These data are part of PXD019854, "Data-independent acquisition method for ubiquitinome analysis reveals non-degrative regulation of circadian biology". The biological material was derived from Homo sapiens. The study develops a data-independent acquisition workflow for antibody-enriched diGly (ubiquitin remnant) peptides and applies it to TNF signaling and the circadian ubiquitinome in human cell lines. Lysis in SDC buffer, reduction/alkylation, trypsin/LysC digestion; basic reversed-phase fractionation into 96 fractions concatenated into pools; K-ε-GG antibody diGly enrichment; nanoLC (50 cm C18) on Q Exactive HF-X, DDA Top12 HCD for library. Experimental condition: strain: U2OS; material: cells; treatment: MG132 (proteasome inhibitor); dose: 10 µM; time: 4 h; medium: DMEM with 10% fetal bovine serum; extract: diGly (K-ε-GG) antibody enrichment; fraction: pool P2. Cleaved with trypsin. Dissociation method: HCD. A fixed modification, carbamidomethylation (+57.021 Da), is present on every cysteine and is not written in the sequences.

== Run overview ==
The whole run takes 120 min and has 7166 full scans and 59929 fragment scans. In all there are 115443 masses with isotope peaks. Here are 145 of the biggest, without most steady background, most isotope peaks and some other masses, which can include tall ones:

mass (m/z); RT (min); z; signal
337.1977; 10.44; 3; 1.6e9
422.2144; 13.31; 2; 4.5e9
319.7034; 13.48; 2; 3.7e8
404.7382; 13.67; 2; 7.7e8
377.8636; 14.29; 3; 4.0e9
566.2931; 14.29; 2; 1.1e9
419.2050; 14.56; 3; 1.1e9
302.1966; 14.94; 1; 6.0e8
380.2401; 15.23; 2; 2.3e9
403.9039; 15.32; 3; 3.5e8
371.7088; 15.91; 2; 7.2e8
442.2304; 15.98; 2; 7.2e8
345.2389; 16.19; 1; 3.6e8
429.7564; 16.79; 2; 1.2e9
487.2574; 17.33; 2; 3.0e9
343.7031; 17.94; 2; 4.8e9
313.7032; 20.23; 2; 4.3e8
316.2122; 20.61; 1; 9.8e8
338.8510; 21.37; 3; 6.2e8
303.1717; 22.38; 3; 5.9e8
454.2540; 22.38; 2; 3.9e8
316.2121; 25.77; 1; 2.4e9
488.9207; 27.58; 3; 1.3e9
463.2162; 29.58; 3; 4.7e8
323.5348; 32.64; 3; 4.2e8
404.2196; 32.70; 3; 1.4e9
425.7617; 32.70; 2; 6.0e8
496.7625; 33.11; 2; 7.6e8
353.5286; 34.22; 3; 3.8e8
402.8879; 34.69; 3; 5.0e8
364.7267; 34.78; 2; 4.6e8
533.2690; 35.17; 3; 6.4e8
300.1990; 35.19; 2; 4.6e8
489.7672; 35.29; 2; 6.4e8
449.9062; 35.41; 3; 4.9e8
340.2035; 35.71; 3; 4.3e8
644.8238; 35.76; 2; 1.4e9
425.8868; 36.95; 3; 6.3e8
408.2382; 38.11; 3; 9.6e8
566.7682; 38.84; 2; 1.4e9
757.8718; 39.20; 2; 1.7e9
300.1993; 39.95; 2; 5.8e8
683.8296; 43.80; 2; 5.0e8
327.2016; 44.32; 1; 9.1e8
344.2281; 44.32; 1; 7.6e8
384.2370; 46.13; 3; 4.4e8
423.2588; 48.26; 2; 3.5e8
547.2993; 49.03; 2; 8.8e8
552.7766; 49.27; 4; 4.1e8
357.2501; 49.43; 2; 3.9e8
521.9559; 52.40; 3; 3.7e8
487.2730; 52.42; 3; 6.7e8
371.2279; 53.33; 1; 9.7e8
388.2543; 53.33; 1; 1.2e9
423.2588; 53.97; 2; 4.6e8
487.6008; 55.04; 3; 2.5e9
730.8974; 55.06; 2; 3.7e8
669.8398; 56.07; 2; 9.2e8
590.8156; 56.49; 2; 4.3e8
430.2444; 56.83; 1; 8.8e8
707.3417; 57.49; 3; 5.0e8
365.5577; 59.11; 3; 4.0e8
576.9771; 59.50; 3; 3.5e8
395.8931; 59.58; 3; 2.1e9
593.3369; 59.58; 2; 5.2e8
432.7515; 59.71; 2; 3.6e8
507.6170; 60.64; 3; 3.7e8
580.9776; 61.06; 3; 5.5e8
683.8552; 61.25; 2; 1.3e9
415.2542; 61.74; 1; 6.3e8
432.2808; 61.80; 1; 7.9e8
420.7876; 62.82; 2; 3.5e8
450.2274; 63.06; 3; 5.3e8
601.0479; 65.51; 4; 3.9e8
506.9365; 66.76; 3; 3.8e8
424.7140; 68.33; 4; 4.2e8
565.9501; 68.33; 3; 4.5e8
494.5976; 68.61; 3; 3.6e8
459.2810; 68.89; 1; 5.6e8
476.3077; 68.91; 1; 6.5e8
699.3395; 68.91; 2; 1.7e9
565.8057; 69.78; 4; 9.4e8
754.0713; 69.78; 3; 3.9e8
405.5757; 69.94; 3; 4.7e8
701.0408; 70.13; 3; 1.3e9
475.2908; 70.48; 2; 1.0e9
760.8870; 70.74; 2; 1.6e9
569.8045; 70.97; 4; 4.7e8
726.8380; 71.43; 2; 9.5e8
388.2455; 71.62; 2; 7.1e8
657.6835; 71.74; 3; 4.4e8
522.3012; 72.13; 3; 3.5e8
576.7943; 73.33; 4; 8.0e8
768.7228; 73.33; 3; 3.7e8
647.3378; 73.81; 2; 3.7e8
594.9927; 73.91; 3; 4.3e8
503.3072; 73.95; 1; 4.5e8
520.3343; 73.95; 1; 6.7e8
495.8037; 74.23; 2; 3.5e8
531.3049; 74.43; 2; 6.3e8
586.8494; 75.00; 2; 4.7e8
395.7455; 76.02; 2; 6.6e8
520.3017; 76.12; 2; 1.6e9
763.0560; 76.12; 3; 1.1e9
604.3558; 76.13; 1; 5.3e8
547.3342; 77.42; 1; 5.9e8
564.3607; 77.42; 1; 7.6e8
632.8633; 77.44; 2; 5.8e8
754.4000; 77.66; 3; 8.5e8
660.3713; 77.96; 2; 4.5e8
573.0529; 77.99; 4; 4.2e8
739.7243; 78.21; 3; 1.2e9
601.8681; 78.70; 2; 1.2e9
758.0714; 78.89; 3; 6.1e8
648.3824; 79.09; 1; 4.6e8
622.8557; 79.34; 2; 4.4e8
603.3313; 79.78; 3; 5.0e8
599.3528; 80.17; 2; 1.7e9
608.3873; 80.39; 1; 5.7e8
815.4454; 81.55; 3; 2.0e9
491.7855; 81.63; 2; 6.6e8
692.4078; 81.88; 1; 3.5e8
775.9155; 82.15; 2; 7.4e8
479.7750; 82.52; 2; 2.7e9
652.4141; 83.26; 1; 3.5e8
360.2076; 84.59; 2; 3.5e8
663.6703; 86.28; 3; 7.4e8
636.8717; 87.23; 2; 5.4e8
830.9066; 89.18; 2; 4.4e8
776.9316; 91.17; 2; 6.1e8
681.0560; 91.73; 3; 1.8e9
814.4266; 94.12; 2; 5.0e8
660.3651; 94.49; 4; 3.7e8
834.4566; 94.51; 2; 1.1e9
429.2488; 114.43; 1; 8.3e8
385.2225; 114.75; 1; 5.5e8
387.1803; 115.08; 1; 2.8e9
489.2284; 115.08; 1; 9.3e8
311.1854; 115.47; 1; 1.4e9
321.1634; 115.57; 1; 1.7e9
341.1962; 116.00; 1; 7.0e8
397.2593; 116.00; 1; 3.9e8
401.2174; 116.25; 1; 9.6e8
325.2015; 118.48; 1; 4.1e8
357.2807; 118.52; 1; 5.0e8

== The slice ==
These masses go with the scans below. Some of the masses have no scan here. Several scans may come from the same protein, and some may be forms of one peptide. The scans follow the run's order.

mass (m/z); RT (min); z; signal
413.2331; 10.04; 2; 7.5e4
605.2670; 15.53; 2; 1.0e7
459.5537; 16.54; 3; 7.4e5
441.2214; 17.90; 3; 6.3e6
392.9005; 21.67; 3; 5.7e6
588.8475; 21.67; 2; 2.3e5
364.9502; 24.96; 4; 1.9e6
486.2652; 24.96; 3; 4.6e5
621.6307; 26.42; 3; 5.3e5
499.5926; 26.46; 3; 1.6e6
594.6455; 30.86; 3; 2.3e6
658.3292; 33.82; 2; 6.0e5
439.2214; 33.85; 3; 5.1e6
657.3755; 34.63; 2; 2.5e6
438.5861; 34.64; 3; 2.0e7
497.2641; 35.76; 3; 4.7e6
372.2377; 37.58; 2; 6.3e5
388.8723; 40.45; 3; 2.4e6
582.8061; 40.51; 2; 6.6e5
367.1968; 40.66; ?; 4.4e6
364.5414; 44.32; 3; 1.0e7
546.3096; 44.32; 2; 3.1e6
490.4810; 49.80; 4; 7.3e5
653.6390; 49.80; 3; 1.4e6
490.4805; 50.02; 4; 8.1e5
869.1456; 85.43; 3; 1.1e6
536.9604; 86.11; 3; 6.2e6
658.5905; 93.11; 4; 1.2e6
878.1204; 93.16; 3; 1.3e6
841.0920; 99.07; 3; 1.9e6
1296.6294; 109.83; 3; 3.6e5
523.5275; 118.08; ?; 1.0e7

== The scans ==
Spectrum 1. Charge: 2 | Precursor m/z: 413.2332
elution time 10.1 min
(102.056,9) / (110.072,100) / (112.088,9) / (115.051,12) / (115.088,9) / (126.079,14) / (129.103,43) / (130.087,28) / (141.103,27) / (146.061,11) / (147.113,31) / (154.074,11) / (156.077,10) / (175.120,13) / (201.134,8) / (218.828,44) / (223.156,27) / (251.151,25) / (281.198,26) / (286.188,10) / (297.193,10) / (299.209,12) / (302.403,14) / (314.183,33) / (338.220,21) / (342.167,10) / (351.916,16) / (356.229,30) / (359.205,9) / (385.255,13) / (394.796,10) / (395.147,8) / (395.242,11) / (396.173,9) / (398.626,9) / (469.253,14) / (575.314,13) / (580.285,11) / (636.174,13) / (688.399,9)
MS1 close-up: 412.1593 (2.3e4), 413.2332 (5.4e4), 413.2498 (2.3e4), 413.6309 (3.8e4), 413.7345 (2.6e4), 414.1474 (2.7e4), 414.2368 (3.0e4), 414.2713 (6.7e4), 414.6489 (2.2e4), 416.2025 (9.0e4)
Top candidate: HLNSQVK
Certainty: 65%
Competing matches: n/a
Peak labels:
* 110.07 = H immonium
* 129.10 = y1-H2O
* 130.09 = y1-NH3
* 147.11 = y1
* 223.16 = a2
* 251.15 = b2
* 356.23 = y3-H2O
* 575.31 = y5
* 580.29 = b5
* 688.40 = y6

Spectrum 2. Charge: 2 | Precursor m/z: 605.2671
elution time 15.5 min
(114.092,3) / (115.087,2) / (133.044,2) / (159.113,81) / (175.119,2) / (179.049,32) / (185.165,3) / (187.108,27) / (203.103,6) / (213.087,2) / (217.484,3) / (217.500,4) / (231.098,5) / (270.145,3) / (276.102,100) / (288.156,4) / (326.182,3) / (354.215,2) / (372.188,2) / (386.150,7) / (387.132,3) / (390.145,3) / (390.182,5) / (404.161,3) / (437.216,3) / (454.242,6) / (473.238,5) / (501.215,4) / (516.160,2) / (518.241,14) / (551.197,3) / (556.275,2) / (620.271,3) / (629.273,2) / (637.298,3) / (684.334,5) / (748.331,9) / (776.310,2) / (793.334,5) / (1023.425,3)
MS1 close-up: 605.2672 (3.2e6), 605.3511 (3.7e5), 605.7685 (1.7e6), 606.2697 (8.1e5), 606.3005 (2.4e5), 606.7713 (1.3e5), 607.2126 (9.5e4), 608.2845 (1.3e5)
Top candidate: SVTEK[+114.0429]M[+15.9949]QPC
Certainty: 99%
Competing matches: n/a
Peak labels:
* 133.04 = C(cam) immonium
* 159.11 = a2
* 179.05 = y1
* 187.11 = b2
* 203.10 = int TE-CO
* 213.09 = int TE-H2O
* 231.10 = int TE
* 270.15 = b3-H2O
* 276.10 = y2
* 288.16 = b3
* 372.19 = int EK[+114.0429]
* 386.15 = y3-H2O
* 387.13 = y3-NH3
* 390.18 = int K[+114.0429]M[+15.9949]
* 404.16 = y3
* 473.24 = int TEK[+114.0429]
* 518.24 = int K[+114.0429]M[+15.9949]Q
* 551.20 = y4
* 620.27 = int TEK[+114.0429]M[+15.9949]
* 776.31 = y5-NH3
* 793.33 = y5
* 1023.43 = y7

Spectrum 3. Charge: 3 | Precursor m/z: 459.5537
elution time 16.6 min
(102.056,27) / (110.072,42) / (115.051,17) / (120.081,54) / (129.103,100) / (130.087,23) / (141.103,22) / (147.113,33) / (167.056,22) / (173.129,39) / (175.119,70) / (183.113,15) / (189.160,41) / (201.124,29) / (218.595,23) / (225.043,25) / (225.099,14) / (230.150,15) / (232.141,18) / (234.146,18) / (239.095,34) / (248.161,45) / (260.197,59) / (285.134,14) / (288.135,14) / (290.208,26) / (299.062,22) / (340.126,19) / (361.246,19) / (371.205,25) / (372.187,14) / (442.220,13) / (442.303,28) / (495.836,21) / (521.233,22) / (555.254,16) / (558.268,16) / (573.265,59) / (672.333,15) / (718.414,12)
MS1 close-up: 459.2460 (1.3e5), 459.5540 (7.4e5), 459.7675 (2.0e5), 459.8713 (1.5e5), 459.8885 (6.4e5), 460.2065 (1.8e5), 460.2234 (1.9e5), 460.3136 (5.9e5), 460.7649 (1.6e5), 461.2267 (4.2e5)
Top candidate: EGFK[+114.0429]EVSDHSK
Certainty: 99%
Competing matches: n/a
Peak labels:
* 102.06 = a1
* 110.07 = H immonium
* 120.08 = F immonium
* 129.10 = y1-H2O
* 130.09 = y1-NH3
* 147.11 = y1
* 234.15 = y2
* 340.13 = int SDH
* 371.21 = y3
* 555.25 = y5-H2O
* 558.27 = b4-H2O
* 573.27 = y5
* 672.33 = y6

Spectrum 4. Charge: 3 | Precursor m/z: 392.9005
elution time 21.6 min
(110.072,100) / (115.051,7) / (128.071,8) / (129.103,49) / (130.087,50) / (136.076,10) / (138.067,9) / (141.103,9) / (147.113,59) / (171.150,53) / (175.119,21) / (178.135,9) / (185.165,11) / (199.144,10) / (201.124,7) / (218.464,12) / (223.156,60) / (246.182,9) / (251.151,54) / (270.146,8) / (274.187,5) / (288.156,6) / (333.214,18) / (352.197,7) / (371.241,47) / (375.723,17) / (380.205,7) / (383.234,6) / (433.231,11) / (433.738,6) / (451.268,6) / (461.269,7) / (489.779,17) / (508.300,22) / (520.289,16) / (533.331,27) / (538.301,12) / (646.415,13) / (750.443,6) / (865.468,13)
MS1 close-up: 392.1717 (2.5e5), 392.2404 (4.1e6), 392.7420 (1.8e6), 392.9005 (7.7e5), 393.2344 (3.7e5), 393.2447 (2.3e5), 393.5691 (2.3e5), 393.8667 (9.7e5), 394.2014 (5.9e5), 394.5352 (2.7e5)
Top candidate: VVIDK[+114.0429]HPVR
Certainty: 99%
Competing matches: n/a
Peak labels:
* 110.07 = H immonium
* 171.15 = a2
* 175.12 = y1
* 199.14 = b2
* 274.19 = y2
* 371.24 = y3
* 375.72 = y5^2+
* 489.78 = y7^2+
* 508.30 = y4
* 750.44 = y5
* 865.47 = y6

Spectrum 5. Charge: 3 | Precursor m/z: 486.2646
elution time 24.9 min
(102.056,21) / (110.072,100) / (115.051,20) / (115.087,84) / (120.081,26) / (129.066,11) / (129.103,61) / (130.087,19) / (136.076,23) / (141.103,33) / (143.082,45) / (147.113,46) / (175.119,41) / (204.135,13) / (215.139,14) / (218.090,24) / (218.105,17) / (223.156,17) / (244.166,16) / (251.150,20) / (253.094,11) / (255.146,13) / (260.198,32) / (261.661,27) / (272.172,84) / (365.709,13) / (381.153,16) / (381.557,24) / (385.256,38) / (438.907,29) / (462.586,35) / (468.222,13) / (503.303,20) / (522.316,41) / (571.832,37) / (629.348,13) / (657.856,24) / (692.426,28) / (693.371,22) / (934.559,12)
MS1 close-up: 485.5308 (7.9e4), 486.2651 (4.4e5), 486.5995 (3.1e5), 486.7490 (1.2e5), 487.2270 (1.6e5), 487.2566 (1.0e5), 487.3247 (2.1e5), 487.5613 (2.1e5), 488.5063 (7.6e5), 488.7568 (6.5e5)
Top candidate: AAGDHAK[+114.0429]GLHIPR
Certainty: 99%
Competing matches: n/a
Peak labels:
* 110.07 = H immonium
* 115.09 = a2
* 129.07 = int AG
* 143.08 = b2
* 175.12 = y1
* 223.16 = int LH-CO
* 251.15 = int LH
* 253.09 = int DH
* 255.15 = y2-NH3
* 261.66 = y4^2+
* 272.17 = y2
* 381.15 = int AGDH
* 385.26 = y3
* 438.91 = y11^3+
* 462.59 = y12^3+
* 503.30 = y8^2+
* 522.32 = y4
* 571.83 = y9^2+
* 629.35 = y10^2+
* 657.86 = y11^2+
* 692.43 = y6
* 693.37 = y12^2+
* 934.56 = y7

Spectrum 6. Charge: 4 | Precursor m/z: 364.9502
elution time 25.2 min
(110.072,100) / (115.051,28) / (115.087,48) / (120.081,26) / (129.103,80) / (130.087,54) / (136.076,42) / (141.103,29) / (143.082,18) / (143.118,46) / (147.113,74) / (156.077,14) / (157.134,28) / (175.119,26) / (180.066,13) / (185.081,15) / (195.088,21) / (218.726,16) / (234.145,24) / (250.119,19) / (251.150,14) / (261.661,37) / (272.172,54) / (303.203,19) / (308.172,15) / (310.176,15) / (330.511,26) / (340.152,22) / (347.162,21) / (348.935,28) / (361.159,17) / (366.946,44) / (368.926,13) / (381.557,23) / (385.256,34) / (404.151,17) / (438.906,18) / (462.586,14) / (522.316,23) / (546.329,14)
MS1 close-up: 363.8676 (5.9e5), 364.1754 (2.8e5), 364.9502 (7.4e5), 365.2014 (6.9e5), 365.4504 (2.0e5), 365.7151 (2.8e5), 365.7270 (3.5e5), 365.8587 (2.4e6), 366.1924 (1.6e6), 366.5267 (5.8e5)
Same neutral mass as scan 5, at another charge and at about the same time. Shared peaks include that scan's b2, y1, y2, y3, y4, y4^2+, y11^3+ and y12^3+.
Top candidate: AAGDHAK[+114.0429]GLHIPR
Certainty: 99%
Competing matches: n/a
Peak labels:
* 110.07 = H immonium
* 115.09 = a2
* 143.08 = b2
* 175.12 = y1
* 261.66 = y4^2+
* 272.17 = y2
* 308.17 = int GLH
* 381.56 = y9^3+
* 385.26 = y3
* 438.91 = y11^3+
* 462.59 = y12^3+
* 522.32 = y4

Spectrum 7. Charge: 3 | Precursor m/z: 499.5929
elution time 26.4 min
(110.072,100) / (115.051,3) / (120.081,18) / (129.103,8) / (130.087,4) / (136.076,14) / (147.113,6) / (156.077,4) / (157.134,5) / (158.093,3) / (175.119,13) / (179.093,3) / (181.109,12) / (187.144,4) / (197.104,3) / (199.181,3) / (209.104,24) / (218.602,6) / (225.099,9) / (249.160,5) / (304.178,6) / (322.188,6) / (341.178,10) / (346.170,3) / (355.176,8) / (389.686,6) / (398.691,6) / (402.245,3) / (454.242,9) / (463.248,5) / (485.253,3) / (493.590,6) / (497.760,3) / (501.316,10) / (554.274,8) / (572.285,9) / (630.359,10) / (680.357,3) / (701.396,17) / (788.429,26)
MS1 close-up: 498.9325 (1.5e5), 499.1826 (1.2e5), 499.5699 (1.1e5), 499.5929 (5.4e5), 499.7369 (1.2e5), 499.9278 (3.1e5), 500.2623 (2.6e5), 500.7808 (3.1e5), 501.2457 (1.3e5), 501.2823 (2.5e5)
Top candidate: HALYSHSAEVQVR
Certainty: 99%
Competing matches: n/a
Peak labels:
* 110.07 = H immonium
* 136.08 = Y immonium
* 158.09 = y1-NH3
* 175.12 = y1
* 181.11 = a2
* 197.10 = int SH-CO
* 209.10 = b2
* 225.10 = int SH
* 304.18 = b3-H2O
* 322.19 = b3
* 346.17 = b6-H2O^2+
* 355.18 = b6^2+
* 389.69 = b7-H2O^2+
* 398.69 = b7^2+
* 402.25 = y3
* 454.24 = y8-H2O^2+
* 463.25 = y8^2+
* 485.25 = b4
* 493.59 = precursor-H2O^3+
* 497.76 = y9-H2O^2+
* 501.32 = y4
* 554.27 = b5-H2O
* 572.29 = b5
* 630.36 = y5
* 680.36 = y12^2+
* 701.40 = y6
* 788.43 = y7

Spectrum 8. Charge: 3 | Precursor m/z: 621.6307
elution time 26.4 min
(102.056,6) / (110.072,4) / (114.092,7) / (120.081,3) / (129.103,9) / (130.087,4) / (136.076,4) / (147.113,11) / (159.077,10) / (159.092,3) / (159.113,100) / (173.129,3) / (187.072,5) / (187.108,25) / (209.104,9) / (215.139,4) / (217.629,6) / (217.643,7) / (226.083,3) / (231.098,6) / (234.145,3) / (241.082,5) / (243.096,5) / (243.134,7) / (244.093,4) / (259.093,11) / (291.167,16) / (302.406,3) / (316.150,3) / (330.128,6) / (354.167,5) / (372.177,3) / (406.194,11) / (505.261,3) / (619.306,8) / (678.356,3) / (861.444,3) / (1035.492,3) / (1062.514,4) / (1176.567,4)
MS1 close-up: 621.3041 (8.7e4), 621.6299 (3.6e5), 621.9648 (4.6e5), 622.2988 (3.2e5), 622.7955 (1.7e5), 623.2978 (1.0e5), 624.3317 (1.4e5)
Top candidate: SVEELENSNK[+114.0429]NVDGSK
Certainty: 99%
Competing matches: n/a
Peak labels:
* 102.06 = E immonium
* 129.10 = y1-H2O
* 130.09 = y1-NH3
* 147.11 = y1
* 159.11 = a2
* 187.11 = b2
* 215.14 = int EL-CO
* 226.08 = int EN-H2O
* 231.10 = int EE-CO
* 234.15 = y2
* 241.08 = int EE-H2O
* 243.13 = int EL
* 244.09 = int EN
* 259.09 = int EE
* 291.17 = y3
* 316.15 = b3
* 354.17 = int EEL-H2O
* 372.18 = int EEL
* 406.19 = y4
* 505.26 = y5
* 619.31 = y6
* 861.44 = y7
* 1062.51 = y9
* 1176.57 = y10

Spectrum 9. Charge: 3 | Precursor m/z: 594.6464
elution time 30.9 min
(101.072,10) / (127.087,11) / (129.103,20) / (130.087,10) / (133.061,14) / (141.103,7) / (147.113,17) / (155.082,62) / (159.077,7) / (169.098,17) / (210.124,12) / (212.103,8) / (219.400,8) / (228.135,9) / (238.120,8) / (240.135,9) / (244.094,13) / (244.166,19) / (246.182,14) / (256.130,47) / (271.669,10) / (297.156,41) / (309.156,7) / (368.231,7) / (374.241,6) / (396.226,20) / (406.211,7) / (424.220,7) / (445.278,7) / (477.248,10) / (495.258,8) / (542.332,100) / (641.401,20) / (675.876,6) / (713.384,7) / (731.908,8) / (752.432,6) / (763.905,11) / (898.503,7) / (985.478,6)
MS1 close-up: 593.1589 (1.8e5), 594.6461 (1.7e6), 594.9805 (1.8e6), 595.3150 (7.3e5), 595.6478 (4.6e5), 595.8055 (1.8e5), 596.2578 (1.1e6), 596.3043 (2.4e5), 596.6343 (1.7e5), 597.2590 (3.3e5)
Top candidate: PGTPAAK[+114.0429]M[+15.9949]EQVPAQVK
Certainty: 99%
Competing matches: n/a
Peak labels:
* 101.07 = Q immonium
* 127.09 = a2
* 129.10 = y1-H2O
* 130.09 = y1-NH3
* 141.10 = int PA-CO
* 147.11 = y1
* 155.08 = b2
* 159.08 = int GT
* 169.10 = int PA
* 228.14 = a3
* 238.12 = b3-H2O
* 240.14 = int PAA
* 246.18 = y2
* 256.13 = b3
* 271.67 = y5^2+
* 297.16 = int PAQ
* 374.24 = y3
* 396.23 = a5
* 406.21 = b5-H2O
* 424.22 = b5
* 445.28 = y4
* 477.25 = b6-H2O
* 495.26 = b6
* 542.33 = y5
* 641.40 = y6
* 731.91 = y13-CH4SO^2+
* 752.43 = y7-NH3
* 763.91 = y13^2+
* 898.50 = y8

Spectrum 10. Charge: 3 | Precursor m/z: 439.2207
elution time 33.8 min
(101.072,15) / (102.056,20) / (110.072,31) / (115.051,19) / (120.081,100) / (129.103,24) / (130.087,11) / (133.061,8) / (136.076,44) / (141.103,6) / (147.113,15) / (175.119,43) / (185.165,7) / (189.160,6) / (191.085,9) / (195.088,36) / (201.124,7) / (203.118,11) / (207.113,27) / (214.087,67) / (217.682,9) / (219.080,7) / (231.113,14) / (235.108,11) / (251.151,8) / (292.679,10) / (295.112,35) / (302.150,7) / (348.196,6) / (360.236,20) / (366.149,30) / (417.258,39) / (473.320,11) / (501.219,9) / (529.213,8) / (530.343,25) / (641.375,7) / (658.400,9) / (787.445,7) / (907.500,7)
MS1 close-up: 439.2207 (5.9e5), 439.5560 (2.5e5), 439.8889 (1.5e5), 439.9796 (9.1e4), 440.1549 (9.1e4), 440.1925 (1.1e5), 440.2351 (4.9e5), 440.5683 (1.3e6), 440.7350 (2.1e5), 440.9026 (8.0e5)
Top candidate: FM[+15.9949]AYEQIK[+114.0429]R
Certainty: 99%
Competing matches: n/a
Peak labels:
* 101.07 = Q immonium
* 102.06 = E immonium
* 120.08 = F immonium
* 136.08 = Y immonium
* 175.12 = y1
* 191.09 = int M[+15.9949]A-CO
* 207.11 = int AY-CO
* 219.08 = int M[+15.9949]A
* 231.11 = b2-CH4SO
* 235.11 = int AY
* 295.11 = b2
* 302.15 = b3-CH4SO
* 366.15 = b3
* 417.26 = y2
* 501.22 = a4
* 529.21 = b4
* 530.34 = y3
* 641.38 = y4-NH3
* 658.40 = y4
* 787.45 = y5

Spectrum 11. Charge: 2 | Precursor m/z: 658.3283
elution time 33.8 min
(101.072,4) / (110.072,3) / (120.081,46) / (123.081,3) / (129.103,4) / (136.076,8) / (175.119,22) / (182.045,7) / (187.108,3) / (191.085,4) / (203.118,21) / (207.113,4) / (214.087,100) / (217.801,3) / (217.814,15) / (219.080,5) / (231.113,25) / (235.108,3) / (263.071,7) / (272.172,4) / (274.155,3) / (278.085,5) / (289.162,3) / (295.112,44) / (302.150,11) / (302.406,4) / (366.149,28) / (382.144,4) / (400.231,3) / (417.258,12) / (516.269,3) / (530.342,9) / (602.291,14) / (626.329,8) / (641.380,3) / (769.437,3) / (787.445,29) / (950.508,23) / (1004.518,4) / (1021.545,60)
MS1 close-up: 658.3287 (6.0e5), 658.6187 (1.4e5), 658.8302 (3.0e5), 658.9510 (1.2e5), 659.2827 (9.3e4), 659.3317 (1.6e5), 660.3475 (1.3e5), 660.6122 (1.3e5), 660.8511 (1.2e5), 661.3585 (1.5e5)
Same neutral mass as scan 10, at another charge and at about the same time. The peaks in common include that scan's b2, b3, y1, y2, y3 and y5.
Top candidate: FM[+15.9949]AYEQIK[+114.0429]R
Certainty: 99%
Competing matches: n/a
Peak labels:
* 101.07 = Q immonium
* 120.08 = F immonium
* 136.08 = Y immonium
* 175.12 = y1
* 191.09 = int M[+15.9949]A-CO
* 207.11 = int AY-CO
* 219.08 = int M[+15.9949]A
* 231.11 = b2-CH4SO
* 235.11 = int AY
* 295.11 = b2
* 302.15 = b3-CH4SO
* 366.15 = b3
* 382.14 = int M[+15.9949]AY
* 400.23 = y2-NH3
* 417.26 = y2
* 530.34 = y3
* 626.33 = precursor-CH4SO^2+
* 641.38 = y4-NH3
* 769.44 = y5-H2O
* 787.45 = y5
* 950.51 = y6
* 1004.52 = y7-NH3
* 1021.55 = y7

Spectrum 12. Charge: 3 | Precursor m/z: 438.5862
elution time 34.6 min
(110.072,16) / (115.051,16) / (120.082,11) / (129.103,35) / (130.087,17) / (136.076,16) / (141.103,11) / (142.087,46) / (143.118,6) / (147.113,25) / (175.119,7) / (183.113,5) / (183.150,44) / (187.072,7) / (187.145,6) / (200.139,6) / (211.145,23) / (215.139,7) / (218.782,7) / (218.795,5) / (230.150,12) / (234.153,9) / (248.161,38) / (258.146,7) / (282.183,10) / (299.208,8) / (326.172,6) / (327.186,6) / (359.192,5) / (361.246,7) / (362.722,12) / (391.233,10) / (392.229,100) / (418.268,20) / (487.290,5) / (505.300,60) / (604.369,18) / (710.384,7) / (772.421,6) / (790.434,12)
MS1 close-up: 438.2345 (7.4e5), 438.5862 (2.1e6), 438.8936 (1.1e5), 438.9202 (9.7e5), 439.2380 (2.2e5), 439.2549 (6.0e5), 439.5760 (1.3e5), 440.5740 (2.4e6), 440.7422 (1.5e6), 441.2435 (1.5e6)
Top candidate: PLAK[+114.0429]GEVSGLTK
Certainty: 99%
Competing matches: n/a
Peak labels:
* 129.10 = y1-H2O
* 130.09 = y1-NH3
* 147.11 = y1
* 183.15 = a2
* 187.07 = int GE
* 187.15 = int LT-CO
* 211.15 = b2
* 215.14 = int LT
* 230.15 = y2-H2O
* 248.16 = y2
* 258.15 = int SGL
* 282.18 = b3
* 359.19 = int SGLT
* 361.25 = y3
* 418.27 = y4
* 487.29 = y5-H2O
* 505.30 = y5
* 604.37 = y6
* 710.38 = b6
* 772.42 = y8-H2O
* 790.43 = y8

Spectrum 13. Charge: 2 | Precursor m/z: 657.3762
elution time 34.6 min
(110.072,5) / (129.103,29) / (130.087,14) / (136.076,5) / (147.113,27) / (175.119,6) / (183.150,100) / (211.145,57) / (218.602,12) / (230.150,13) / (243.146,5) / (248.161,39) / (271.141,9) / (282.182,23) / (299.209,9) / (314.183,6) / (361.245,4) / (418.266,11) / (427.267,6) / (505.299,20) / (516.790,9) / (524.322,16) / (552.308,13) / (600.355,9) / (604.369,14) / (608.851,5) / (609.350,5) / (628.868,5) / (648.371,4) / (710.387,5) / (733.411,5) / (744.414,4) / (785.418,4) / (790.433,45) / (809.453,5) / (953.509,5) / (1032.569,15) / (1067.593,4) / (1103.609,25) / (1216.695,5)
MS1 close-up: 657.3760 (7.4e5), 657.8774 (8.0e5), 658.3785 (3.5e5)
The same neutral mass as scan 12, in a different charge state and at about the same time. Shared peaks include scan 12's b6, y1, y2, y3, y4, y5, y6 and y8.
Top candidate: PLAK[+114.0429]GEVSGLTK
Certainty: 99%
Competing matches: n/a
Peak labels:
* 129.10 = y1-H2O
* 130.09 = y1-NH3
* 147.11 = y1
* 183.15 = a2
* 211.15 = b2
* 230.15 = y2-H2O
* 248.16 = y2
* 282.18 = b3
* 314.18 = int AK[+114.0429]
* 361.25 = y3
* 418.27 = y4
* 427.27 = int LAK[+114.0429]
* 505.30 = y5
* 516.79 = y9^2+
* 524.32 = b4
* 552.31 = y10^2+
* 604.37 = y6
* 608.85 = y11^2+
* 609.35 = y11^2+ isotope
* 648.37 = precursor-H2O^2+
* 710.39 = b6
* 733.41 = y7
* 790.43 = y8
* 809.45 = b7
* 953.51 = b9
* 1032.57 = y9
* 1103.61 = y10
* 1216.70 = y11

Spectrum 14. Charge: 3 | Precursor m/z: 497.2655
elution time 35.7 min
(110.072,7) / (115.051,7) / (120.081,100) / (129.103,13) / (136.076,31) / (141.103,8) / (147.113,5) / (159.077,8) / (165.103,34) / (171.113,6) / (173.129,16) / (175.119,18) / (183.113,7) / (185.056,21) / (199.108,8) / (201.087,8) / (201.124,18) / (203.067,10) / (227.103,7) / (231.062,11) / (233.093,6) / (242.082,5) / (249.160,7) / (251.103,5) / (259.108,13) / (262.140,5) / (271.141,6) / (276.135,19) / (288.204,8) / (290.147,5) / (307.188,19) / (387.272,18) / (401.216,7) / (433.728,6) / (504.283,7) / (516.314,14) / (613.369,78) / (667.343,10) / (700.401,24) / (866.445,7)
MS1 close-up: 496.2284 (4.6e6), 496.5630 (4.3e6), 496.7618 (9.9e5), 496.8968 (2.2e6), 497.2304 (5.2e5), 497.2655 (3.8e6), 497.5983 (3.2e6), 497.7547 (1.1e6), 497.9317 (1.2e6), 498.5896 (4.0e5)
Top candidate: FQTGNK[+114.0429]SPEVLR
Certainty: 99%
Competing matches: n/a
Peak labels:
* 120.08 = F immonium
* 159.08 = int TG
* 175.12 = y1
* 199.11 = int PE-CO
* 227.10 = int PE
* 259.11 = b2-NH3
* 276.14 = b2
* 288.20 = y2
* 307.19 = y5^2+
* 387.27 = y3
* 516.31 = y4
* 613.37 = y5
* 700.40 = y6

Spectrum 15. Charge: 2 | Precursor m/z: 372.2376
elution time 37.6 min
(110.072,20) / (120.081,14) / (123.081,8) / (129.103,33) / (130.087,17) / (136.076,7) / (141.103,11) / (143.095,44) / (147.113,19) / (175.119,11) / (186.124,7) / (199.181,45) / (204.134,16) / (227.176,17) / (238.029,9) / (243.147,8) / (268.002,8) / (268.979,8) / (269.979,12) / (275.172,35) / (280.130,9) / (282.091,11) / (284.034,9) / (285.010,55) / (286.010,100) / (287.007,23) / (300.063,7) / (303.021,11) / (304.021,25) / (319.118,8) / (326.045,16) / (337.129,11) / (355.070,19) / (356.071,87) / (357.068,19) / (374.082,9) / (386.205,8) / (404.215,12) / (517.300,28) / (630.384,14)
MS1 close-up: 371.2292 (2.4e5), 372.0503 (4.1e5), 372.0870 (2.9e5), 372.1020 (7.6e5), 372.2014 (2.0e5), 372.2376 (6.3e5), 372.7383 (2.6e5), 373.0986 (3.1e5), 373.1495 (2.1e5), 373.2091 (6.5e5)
Top candidate: ILIEAGK
Certainty: 95%
Competing matches: n/a
Peak labels:
* 129.10 = y1-H2O
* 130.09 = y1-NH3
* 147.11 = y1
* 186.12 = y2-H2O
* 199.18 = a2
* 204.13 = y2
* 227.18 = b2
* 275.17 = y3
* 386.21 = y4-H2O
* 404.22 = y4
* 517.30 = y5
* 630.38 = y6

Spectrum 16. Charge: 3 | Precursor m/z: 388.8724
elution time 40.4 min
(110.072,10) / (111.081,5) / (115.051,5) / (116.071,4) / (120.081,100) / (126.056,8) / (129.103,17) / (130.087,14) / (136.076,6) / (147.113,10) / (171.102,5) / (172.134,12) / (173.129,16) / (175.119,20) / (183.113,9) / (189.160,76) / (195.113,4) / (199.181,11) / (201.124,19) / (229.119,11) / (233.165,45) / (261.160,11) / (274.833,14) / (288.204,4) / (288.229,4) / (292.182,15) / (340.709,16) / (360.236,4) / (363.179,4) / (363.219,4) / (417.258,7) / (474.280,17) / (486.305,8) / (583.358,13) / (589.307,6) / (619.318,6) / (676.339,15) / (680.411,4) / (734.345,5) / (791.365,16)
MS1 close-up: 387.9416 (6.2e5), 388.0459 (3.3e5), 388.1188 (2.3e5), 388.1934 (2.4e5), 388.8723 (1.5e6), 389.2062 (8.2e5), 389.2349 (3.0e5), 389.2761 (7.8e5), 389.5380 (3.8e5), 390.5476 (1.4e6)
Top candidate: FLLDSDGK[+114.0429]R
Certainty: 99%
Competing matches: n/a
Peak labels:
* 120.08 = F immonium
* 175.12 = y1
* 201.12 = int LD-CO
* 229.12 = int LD
* 233.17 = a2
* 261.16 = b2
* 417.26 = y2
* 474.28 = y3
* 589.31 = y4
* 676.34 = y5
* 791.37 = y6

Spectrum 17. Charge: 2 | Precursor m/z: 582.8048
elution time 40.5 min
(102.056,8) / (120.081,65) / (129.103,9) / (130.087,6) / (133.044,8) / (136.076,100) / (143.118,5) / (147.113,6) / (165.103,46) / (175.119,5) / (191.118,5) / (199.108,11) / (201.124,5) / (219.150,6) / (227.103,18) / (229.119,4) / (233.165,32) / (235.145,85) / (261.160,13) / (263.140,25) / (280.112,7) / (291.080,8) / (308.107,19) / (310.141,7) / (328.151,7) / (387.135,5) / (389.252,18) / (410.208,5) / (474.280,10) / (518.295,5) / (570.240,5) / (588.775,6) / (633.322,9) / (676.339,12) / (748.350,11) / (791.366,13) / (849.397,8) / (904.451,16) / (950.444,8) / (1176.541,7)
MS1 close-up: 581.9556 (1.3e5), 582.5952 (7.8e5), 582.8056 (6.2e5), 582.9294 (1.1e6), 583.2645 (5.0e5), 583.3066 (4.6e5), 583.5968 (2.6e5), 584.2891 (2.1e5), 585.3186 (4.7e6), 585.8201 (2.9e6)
The same neutral mass as scan 16, at another charge and at about the same time. Recurring here: scan 16's b2, y1, y3, y5 and y6.
Top candidate: FLLDSDGK[+114.0429]R
Certainty: 99%
Competing matches: n/a
Peak labels:
* 120.08 = F immonium
* 175.12 = y1
* 233.17 = a2
* 261.16 = b2
* 474.28 = y3
* 676.34 = y5
* 748.35 = b7
* 791.37 = y6
* 904.45 = y7

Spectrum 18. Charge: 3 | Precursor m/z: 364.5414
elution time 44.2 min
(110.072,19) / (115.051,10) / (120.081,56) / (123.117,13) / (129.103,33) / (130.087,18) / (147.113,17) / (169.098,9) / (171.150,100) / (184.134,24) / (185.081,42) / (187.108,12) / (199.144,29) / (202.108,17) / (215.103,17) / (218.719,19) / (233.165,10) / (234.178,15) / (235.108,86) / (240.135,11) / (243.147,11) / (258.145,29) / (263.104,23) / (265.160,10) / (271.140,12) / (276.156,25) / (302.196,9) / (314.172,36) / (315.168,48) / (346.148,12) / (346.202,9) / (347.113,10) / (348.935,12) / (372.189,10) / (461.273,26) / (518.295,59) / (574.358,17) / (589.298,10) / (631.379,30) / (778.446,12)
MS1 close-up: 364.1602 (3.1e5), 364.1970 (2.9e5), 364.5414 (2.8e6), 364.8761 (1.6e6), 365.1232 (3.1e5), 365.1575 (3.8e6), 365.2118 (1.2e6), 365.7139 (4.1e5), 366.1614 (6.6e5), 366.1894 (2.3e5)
Top candidate: VVDFLK[+114.0429]EK
Certainty: 99%
Competing matches: n/a
Peak labels:
* 120.08 = F immonium
* 129.10 = y1-H2O
* 130.09 = y1-NH3
* 147.11 = y1
* 171.15 = a2
* 187.11 = int VD-CO
* 199.14 = b2
* 215.10 = int VD
* 235.11 = int DF-CO
* 258.15 = y2-H2O
* 263.10 = int DF
* 276.16 = y2
* 314.17 = b3
* 372.19 = int K[+114.0429]E
* 518.30 = y3
* 631.38 = y4
* 778.45 = y5

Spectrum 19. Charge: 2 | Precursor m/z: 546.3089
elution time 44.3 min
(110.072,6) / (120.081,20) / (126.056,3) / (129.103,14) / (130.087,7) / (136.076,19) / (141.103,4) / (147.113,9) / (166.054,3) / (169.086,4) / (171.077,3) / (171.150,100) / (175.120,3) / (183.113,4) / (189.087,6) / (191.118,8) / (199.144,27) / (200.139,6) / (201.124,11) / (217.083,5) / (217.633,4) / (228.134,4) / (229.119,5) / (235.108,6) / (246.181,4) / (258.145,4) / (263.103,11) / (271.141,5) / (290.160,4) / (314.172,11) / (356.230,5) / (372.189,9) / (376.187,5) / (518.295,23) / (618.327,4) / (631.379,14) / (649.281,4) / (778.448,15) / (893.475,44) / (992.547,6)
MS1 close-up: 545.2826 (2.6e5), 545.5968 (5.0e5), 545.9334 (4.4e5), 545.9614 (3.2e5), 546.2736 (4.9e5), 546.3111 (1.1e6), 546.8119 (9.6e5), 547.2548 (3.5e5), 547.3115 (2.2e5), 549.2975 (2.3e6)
Same neutral mass as scan 18, in a different charge state and at about the same time. Shared peaks include scan 18's b2, b3, y1, y3, y4 and y5.
Top candidate: VVDFLK[+114.0429]EK
Certainty: 99%
Competing matches: n/a
Peak labels:
* 120.08 = F immonium
* 129.10 = y1-H2O
* 130.09 = y1-NH3
* 147.11 = y1
* 171.15 = a2
* 199.14 = b2
* 235.11 = int DF-CO
* 258.15 = y2-H2O
* 263.10 = int DF
* 314.17 = b3
* 356.23 = int LK[+114.0429]
* 372.19 = int K[+114.0429]E
* 376.19 = int DFL
* 518.30 = y3
* 618.33 = int DFLK[+114.0429]
* 631.38 = y4
* 778.45 = y5
* 893.48 = y6
* 992.55 = y7

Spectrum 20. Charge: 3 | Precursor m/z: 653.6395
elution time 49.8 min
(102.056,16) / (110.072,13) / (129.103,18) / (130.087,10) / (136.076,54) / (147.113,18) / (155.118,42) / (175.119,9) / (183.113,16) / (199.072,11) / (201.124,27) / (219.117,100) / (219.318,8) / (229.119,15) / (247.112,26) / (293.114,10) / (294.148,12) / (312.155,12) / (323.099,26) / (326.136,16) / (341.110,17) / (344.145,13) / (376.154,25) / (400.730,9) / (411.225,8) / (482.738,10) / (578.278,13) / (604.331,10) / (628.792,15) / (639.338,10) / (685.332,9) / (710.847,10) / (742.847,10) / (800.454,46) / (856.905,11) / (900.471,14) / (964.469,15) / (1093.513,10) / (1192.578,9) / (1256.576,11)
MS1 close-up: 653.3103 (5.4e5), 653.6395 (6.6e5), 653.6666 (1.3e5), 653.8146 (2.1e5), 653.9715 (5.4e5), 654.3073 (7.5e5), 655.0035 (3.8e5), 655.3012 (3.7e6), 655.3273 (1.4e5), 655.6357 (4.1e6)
Top candidate: M[+15.9949]VEVDIYESGK[+114.0429]HFM[+15.9949]K
Certainty: 99%
Competing matches: n/a
Peak labels:
* 102.06 = E immonium
* 110.07 = H immonium
* 129.10 = y1-H2O
* 130.09 = y1-NH3
* 136.08 = Y immonium
* 147.11 = y1
* 183.11 = b2-CH4SO
* 201.12 = int VE-CO
* 219.12 = a2
* 229.12 = int VE
* 247.11 = b2
* 293.11 = int YE
* 294.15 = y2
* 312.16 = b3-CH4SO
* 326.14 = int EVD-H2O
* 344.15 = int EVD
* 376.15 = b3
* 411.23 = b4-CH4SO
* 482.74 = y7^2+
* 578.28 = y4
* 628.79 = y9^2+
* 639.34 = b6-CH4SO
* 685.33 = y10^2+
* 710.85 = y11-CH4SO^2+
* 742.85 = y11^2+
* 856.91 = y13^2+
* 900.47 = y7-CH4SO
* 964.47 = y7
* 1093.51 = y8
* 1192.58 = y9-CH4SO
* 1256.58 = y9

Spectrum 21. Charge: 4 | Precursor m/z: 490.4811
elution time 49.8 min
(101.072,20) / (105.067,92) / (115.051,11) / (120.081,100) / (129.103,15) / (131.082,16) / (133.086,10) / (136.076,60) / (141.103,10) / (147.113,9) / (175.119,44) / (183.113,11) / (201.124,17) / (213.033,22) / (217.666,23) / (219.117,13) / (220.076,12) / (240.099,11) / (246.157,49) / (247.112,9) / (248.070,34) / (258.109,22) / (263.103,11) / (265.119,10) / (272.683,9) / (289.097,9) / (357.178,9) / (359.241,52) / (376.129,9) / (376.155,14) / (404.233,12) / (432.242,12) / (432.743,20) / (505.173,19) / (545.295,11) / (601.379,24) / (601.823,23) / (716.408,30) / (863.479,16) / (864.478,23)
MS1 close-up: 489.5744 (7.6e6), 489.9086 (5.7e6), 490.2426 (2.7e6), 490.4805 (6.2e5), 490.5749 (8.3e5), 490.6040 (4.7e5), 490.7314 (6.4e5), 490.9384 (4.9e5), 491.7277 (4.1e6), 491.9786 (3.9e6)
Same neutral mass as scan 20, at another charge and at about the same time. The peaks in common include that scan's b2, b3 and y1.
Top candidate: M[+15.9949]VEVDIYESGK[+114.0429]HFM[+15.9949]K
Certainty: 60%
Competing matches: n/a
Peak labels:
* 120.08 = F immonium
* 129.10 = y1-H2O
* 136.08 = Y immonium
* 147.11 = y1
* 183.11 = b2-CH4SO
* 219.12 = a2
* 247.11 = b2
* 376.16 = b3

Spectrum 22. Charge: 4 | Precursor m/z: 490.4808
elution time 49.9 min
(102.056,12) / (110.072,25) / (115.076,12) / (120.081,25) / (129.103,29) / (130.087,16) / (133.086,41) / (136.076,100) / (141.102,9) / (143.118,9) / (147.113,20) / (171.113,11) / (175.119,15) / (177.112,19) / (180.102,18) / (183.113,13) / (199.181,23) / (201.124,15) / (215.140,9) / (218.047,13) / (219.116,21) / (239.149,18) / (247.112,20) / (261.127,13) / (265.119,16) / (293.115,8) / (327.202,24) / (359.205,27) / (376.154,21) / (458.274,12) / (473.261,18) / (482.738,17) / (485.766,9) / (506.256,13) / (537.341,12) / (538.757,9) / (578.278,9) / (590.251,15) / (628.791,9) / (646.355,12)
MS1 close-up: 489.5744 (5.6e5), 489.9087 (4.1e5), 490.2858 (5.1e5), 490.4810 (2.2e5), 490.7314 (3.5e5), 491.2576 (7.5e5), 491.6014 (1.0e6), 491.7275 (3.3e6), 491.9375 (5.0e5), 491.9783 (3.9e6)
The same neutral mass as scan 20, at another charge and at about the same time. Recurring here: that scan's b2, b3, y1, y4, y7^2+ and y9^2+.
Top candidate: M[+15.9949]VEVDIYESGK[+114.0429]HFM[+15.9949]K
Certainty: 99%
Competing matches: n/a
Peak labels:
* 102.06 = E immonium
* 110.07 = H immonium
* 120.08 = F immonium
* 129.10 = y1-H2O
* 130.09 = y1-NH3
* 136.08 = Y immonium
* 147.11 = y1
* 183.11 = b2-CH4SO
* 219.12 = a2
* 247.11 = b2
* 265.12 = int YE-CO
* 293.12 = int YE
* 376.15 = b3
* 482.74 = y7^2+
* 578.28 = y4
* 590.25 = b5
* 628.79 = y9^2+

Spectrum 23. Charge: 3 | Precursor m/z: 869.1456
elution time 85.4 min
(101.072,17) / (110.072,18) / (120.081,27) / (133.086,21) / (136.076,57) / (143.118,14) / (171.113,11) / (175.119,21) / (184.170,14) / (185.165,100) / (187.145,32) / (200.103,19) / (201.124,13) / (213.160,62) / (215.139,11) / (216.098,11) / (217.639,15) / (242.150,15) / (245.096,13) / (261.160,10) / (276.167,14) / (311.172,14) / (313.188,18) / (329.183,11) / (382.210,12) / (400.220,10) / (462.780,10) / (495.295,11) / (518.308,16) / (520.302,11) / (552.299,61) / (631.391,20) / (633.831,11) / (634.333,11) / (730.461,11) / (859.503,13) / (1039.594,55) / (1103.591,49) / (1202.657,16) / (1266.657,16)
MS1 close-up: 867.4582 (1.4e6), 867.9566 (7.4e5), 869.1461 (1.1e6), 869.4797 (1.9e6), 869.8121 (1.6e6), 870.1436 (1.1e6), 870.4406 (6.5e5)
Top candidate: LVAGSLAGAIAQSSIYPM[+15.9949]EVLK[+114.0429]TR
Certainty: 90%
Competing matches: n/a
Peak labels:
* 101.07 = Q immonium
* 136.08 = Y immonium
* 143.12 = int VA-CO
* 171.11 = int VA
* 175.12 = y1
* 185.17 = a2
* 200.10 = int AQ
* 201.12 = int SL
* 213.16 = b2
* 216.10 = int QS
* 242.15 = int LAG
* 245.10 = int PM[+15.9949]
* 276.17 = y2
* 313.19 = int IAQ
* 329.18 = int AGSL
* 400.22 = int IAQS
* 518.31 = y3
* 520.30 = y8-CH4SO^2+
* 552.30 = y8^2+
* 631.39 = y4
* 633.83 = y9^2+
* 634.33 = y9^2+ isotope
* 730.46 = y5
* 859.50 = y6
* 1039.59 = y8-CH4SO
* 1103.59 = y8
* 1202.66 = y9-CH4SO
* 1266.66 = y9

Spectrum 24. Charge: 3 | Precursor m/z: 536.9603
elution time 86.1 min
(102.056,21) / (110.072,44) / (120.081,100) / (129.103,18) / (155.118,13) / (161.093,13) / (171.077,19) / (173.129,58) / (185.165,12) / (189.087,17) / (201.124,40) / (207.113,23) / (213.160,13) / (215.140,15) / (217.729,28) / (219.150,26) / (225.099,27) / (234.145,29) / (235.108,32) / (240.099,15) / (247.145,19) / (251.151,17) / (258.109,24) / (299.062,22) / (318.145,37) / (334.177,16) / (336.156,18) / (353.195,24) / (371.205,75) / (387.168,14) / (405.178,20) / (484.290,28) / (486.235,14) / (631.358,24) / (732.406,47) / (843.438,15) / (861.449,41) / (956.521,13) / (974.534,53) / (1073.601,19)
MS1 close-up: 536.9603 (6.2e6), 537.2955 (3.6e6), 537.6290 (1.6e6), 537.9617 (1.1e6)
Top candidate: LSTSFVLETFIHSK
Certainty: 99%
Competing matches: n/a
Peak labels:
* 102.06 = E immonium
* 110.07 = H immonium
* 120.08 = F immonium
* 129.10 = y1-H2O
* 161.09 = int ST-CO
* 171.08 = int ST-H2O
* 173.13 = a2
* 185.17 = int VL-CO
* 189.09 = int ST
* 201.12 = b2
* 207.11 = int SF-CO
* 213.16 = int VL
* 219.15 = int FV-CO
* 225.10 = int HS
* 234.15 = y2
* 235.11 = int SF
* 247.15 = int FV
* 251.15 = int IH
* 318.15 = int TSF-H2O
* 334.18 = int SFV
* 336.16 = int TSF
* 353.20 = y3-H2O
* 371.21 = y3
* 484.29 = y4
* 631.36 = y5
* 732.41 = y6
* 843.44 = y7-H2O
* 861.45 = y7
* 956.52 = y8-H2O
* 974.53 = y8
* 1073.60 = y9

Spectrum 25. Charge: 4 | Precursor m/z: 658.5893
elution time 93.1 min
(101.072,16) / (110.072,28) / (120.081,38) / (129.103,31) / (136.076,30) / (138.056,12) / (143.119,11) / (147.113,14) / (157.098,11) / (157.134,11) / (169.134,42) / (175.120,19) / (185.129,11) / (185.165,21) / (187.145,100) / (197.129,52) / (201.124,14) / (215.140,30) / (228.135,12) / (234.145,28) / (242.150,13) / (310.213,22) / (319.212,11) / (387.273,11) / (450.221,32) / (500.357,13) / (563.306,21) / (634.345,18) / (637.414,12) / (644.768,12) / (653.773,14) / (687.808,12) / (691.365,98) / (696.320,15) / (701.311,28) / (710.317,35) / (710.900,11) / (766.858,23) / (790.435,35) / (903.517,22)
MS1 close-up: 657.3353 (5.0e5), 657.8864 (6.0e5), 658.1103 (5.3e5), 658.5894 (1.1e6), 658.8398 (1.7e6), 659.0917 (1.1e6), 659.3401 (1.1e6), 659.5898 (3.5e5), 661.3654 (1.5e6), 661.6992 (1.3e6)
Top candidate: AM[+15.9949]ESHK[+114.0429]DEFTIIPVLVGALSESK
Certainty: 99%
Competing matches: n/a
Peak labels:
* 110.07 = H immonium
* 120.08 = F immonium
* 129.10 = y1-H2O
* 147.11 = y1
* 157.10 = int VG
* 157.13 = int AL-CO
* 169.13 = int PV-CO
* 185.13 = int AL
* 187.15 = int TI-CO
* 197.13 = int PV
* 201.12 = int LS
* 215.14 = int TI
* 228.14 = int VGA
* 234.15 = y2
* 242.15 = int GAL
* 310.21 = int IPV
* 450.22 = y4
* 563.31 = y5
* 634.35 = y6
* 644.77 = b10-H2O^2+
* 653.77 = b10^2+
* 691.37 = y7
* 701.31 = b11-H2O^2+
* 710.32 = b11^2+
* 766.86 = b12^2+
* 790.44 = y8
* 903.52 = y9

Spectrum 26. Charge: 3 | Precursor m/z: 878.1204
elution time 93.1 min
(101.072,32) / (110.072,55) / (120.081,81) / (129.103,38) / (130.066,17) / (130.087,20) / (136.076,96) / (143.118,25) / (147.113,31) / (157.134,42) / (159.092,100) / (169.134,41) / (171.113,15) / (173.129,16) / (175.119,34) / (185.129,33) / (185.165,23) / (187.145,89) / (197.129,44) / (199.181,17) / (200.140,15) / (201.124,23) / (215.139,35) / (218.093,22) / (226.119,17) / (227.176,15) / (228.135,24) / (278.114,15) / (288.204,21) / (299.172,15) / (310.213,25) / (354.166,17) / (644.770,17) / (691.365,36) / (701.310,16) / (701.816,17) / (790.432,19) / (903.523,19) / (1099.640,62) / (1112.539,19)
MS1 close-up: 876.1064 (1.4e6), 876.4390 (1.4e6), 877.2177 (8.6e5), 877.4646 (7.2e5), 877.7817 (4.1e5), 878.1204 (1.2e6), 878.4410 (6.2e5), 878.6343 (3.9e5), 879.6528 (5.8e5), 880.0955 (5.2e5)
Top candidate: AM[+15.9949]ESHK[+114.0429]DEFTIIPVLVGALSESK at M+1
Certainty: 55%
Competing matches: n/a
Peak labels:
* 110.07 = H immonium
* 120.08 = F immonium
* 129.10 = y1-H2O
* 130.09 = y1-NH3
* 147.11 = y1
* 228.14 = int VGA
* 310.21 = int IPV
* 644.77 = b10-H2O^2+
* 691.37 = y7
* 701.31 = b11-H2O^2+
* 701.82 = b11-H2O^2+ isotope
* 790.43 = y8
* 903.52 = y9
* 1099.64 = y11

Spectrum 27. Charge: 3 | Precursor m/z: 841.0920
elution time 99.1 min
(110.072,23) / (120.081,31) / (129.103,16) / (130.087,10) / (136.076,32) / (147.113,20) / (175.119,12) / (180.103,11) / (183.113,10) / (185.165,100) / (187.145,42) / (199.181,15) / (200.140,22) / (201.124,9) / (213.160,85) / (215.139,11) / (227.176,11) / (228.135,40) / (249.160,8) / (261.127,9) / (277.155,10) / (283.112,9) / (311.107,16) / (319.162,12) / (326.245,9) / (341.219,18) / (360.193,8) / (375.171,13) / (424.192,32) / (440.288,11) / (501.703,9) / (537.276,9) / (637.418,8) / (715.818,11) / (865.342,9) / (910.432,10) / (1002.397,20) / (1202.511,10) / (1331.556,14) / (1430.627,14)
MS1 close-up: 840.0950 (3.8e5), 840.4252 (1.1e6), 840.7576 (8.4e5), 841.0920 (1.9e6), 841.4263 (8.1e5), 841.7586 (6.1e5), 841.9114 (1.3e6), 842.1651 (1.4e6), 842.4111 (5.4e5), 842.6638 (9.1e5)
Top candidate: no reliable match

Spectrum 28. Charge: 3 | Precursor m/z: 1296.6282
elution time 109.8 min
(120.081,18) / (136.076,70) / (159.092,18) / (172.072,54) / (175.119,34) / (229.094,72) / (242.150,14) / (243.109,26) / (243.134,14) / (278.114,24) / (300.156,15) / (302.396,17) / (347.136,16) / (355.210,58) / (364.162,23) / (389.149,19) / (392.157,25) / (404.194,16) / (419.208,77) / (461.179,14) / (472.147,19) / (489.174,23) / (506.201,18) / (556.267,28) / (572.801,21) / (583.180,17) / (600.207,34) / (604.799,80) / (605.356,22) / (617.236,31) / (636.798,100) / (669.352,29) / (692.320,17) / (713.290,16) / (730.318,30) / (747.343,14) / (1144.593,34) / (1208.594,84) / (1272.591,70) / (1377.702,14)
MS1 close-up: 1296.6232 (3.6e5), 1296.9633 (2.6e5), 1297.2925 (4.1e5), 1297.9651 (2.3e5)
Top candidate: NGGYNQLCDIWAVGITAIELGELQPPM[+15.9949]FDLHPM[+15.9949]R
Certainty: 90%
Competing matches: n/a
Peak labels:
* 120.08 = F immonium
* 136.08 = Y immonium
* 159.09 = W immonium
* 172.07 = b2
* 175.12 = y1
* 229.09 = b3
* 242.15 = int QL
* 243.11 = int NQ
* 243.13 = int IE
* 278.11 = int YN
* 300.16 = int ELG
* 355.21 = y3-CH4SO
* 364.16 = a4
* 389.15 = int LCD
* 392.16 = b4
* 419.21 = y3
* 489.17 = b5-NH3
* 506.20 = b5
* 556.27 = y4
* 604.80 = y10-CH4SO^2+
* 605.36 = y5-CH4SO
* 617.24 = b6-NH3
* 636.80 = y10^2+
* 669.35 = y5
* 692.32 = y11-NH3^2+
* 730.32 = b7-NH3
* 747.34 = b7
* 1208.59 = y10-CH4SO
* 1272.59 = y10

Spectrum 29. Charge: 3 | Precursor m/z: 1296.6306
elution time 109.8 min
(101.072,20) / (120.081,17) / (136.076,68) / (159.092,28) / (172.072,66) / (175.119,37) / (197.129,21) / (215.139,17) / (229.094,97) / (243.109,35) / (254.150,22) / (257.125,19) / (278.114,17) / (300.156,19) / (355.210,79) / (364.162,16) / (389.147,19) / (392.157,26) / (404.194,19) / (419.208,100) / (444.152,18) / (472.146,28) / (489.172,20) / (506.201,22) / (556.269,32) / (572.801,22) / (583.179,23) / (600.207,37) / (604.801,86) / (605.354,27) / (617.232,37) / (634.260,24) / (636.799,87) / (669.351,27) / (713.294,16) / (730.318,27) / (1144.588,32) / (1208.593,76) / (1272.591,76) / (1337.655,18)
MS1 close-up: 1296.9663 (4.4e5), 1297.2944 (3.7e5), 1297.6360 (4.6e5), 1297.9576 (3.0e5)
The same precursor as scan 28 and at about the same time. The peaks in common include that scan's b4, b5, y1, y3, y4, y5, y10 and y10^2+.
Top candidate: NGGYNQLCDIWAVGITAIELGELQPPM[+15.9949]FDLHPM[+15.9949]R
Certainty: 90%
Competing matches: n/a
Peak labels:
* 101.07 = Q immonium
* 120.08 = F immonium
* 136.08 = Y immonium
* 159.09 = W immonium
* 172.07 = b2
* 175.12 = y1
* 197.13 = int IT-H2O
* 215.14 = int IT
* 229.09 = b3
* 243.11 = int NQ
* 278.11 = int YN
* 300.16 = int ELG
* 355.21 = y3-CH4SO
* 364.16 = a4
* 389.15 = int LCD
* 392.16 = b4
* 419.21 = y3
* 489.17 = b5-NH3
* 506.20 = b5
* 556.27 = y4
* 604.80 = y10-CH4SO^2+
* 605.35 = y5-CH4SO
* 617.23 = b6-NH3
* 634.26 = b6
* 636.80 = y10^2+
* 669.35 = y5
* 730.32 = b7-NH3
* 1208.59 = y10-CH4SO
* 1272.59 = y10

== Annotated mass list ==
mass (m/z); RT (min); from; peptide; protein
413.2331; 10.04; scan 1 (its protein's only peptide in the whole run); HLNSQVK (uncertain); PHTF1, if the peptide is right (rests on one peptide)
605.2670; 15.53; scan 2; SVTEK[+114.0429]M[+15.9949]QPC; BLTP2
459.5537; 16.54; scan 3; EGFK[+114.0429]EVSDHSK; USP34
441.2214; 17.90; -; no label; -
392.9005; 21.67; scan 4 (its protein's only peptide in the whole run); VVIDK[+114.0429]HPVR; CTDNEP1 (rests on one peptide)
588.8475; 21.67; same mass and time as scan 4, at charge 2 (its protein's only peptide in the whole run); VVIDK[+114.0429]HPVR; CTDNEP1 (rests on one peptide)
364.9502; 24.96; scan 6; AAGDHAK[+114.0429]GLHIPR; USP34
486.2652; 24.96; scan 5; AAGDHAK[+114.0429]GLHIPR; USP34
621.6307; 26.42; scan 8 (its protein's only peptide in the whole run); SVEELENSNK[+114.0429]NVDGSK; CASP8AP2 (rests on one peptide)
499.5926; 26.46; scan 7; HALYSHSAEVQVR; USP34
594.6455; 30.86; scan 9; PGTPAAK[+114.0429]M[+15.9949]EQVPAQVK; CDKAL1
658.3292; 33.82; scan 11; FM[+15.9949]AYEQIK[+114.0429]R; SLC25A25 (or a close relative)
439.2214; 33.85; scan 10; FM[+15.9949]AYEQIK[+114.0429]R; SLC25A25 (or a close relative)
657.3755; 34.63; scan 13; PLAK[+114.0429]GEVSGLTK; CDKAL1
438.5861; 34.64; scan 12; PLAK[+114.0429]GEVSGLTK; CDKAL1
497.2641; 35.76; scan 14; FQTGNK[+114.0429]SPEVLR; CLCC1
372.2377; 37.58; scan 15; ILIEAGK; CLCC1
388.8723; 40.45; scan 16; FLLDSDGK[+114.0429]R; BLTP2
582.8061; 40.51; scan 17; FLLDSDGK[+114.0429]R; BLTP2
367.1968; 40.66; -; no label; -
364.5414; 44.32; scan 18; VVDFLK[+114.0429]EK; CDKAL1
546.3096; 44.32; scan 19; VVDFLK[+114.0429]EK; CDKAL1
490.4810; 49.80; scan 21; M[+15.9949]VEVDIYESGK[+114.0429]HFM[+15.9949]K (uncertain); CDKAL1, if the peptide is right
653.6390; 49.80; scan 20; M[+15.9949]VEVDIYESGK[+114.0429]HFM[+15.9949]K; CDKAL1
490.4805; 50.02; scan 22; M[+15.9949]VEVDIYESGK[+114.0429]HFM[+15.9949]K; CDKAL1
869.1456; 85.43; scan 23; LVAGSLAGAIAQSSIYPM[+15.9949]EVLK[+114.0429]TR; SLC25A25
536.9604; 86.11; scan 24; LSTSFVLETFIHSK; USP34
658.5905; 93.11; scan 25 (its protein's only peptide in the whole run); AM[+15.9949]ESHK[+114.0429]DEFTIIPVLVGALSESK; MEMO1 (rests on one peptide)
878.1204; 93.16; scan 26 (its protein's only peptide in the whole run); AM[+15.9949]ESHK[+114.0429]DEFTIIPVLVGALSESK at M+1 (uncertain); MEMO1, if the peptide is right (rests on one peptide)
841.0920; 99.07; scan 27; no label; -
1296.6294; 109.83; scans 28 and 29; NGGYNQLCDIWAVGITAIELGELQPPM[+15.9949]FDLHPM[+15.9949]R; MAP4K5
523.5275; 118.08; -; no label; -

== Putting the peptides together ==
- Scans 2, 16 and 17: 2 peptides of Bridge-like lipid transfer protein family member 2 (BLTP2, Q14667). These scans cover residues 164-172 and 623-631 of its 2235 residues.
- Scans 3, 5, 6, 7 and 24: 4 peptides of Ubiquitin carboxyl-terminal hydrolase 34 (USP34, Q70CQ2). These scans cover residues 975-987, 1568-1580, 2131-2141 and 2307-2320 of its 3546 residues.
- Scans 9, 12, 13, 18, 19, 20 and 22: 4 peptides of Threonylcarbamoyladenosine tRNA methylthiotransferase (CDKAL1, Q5VV42). These scans cover residues 345-352, 398-413, 474-488 and 505-516 of its 579 residues. Scan 21 may belong here too.
- Scans 10, 11 and 23: 2 peptides of Mitochondrial adenyl nucleotide antiporter SLC25A25 (SLC25A25, Q6KCM7). These scans cover residues 261-269 and 284-307 of its 469 residues. 1 of the peptides could also come from a close relative.
- Scans 14 and 15: 2 peptides of Chloride channel CLIC-like protein 1 (CLCC1, Q96S66). These scans cover residues 104-110 and 432-443 of its 551 residues.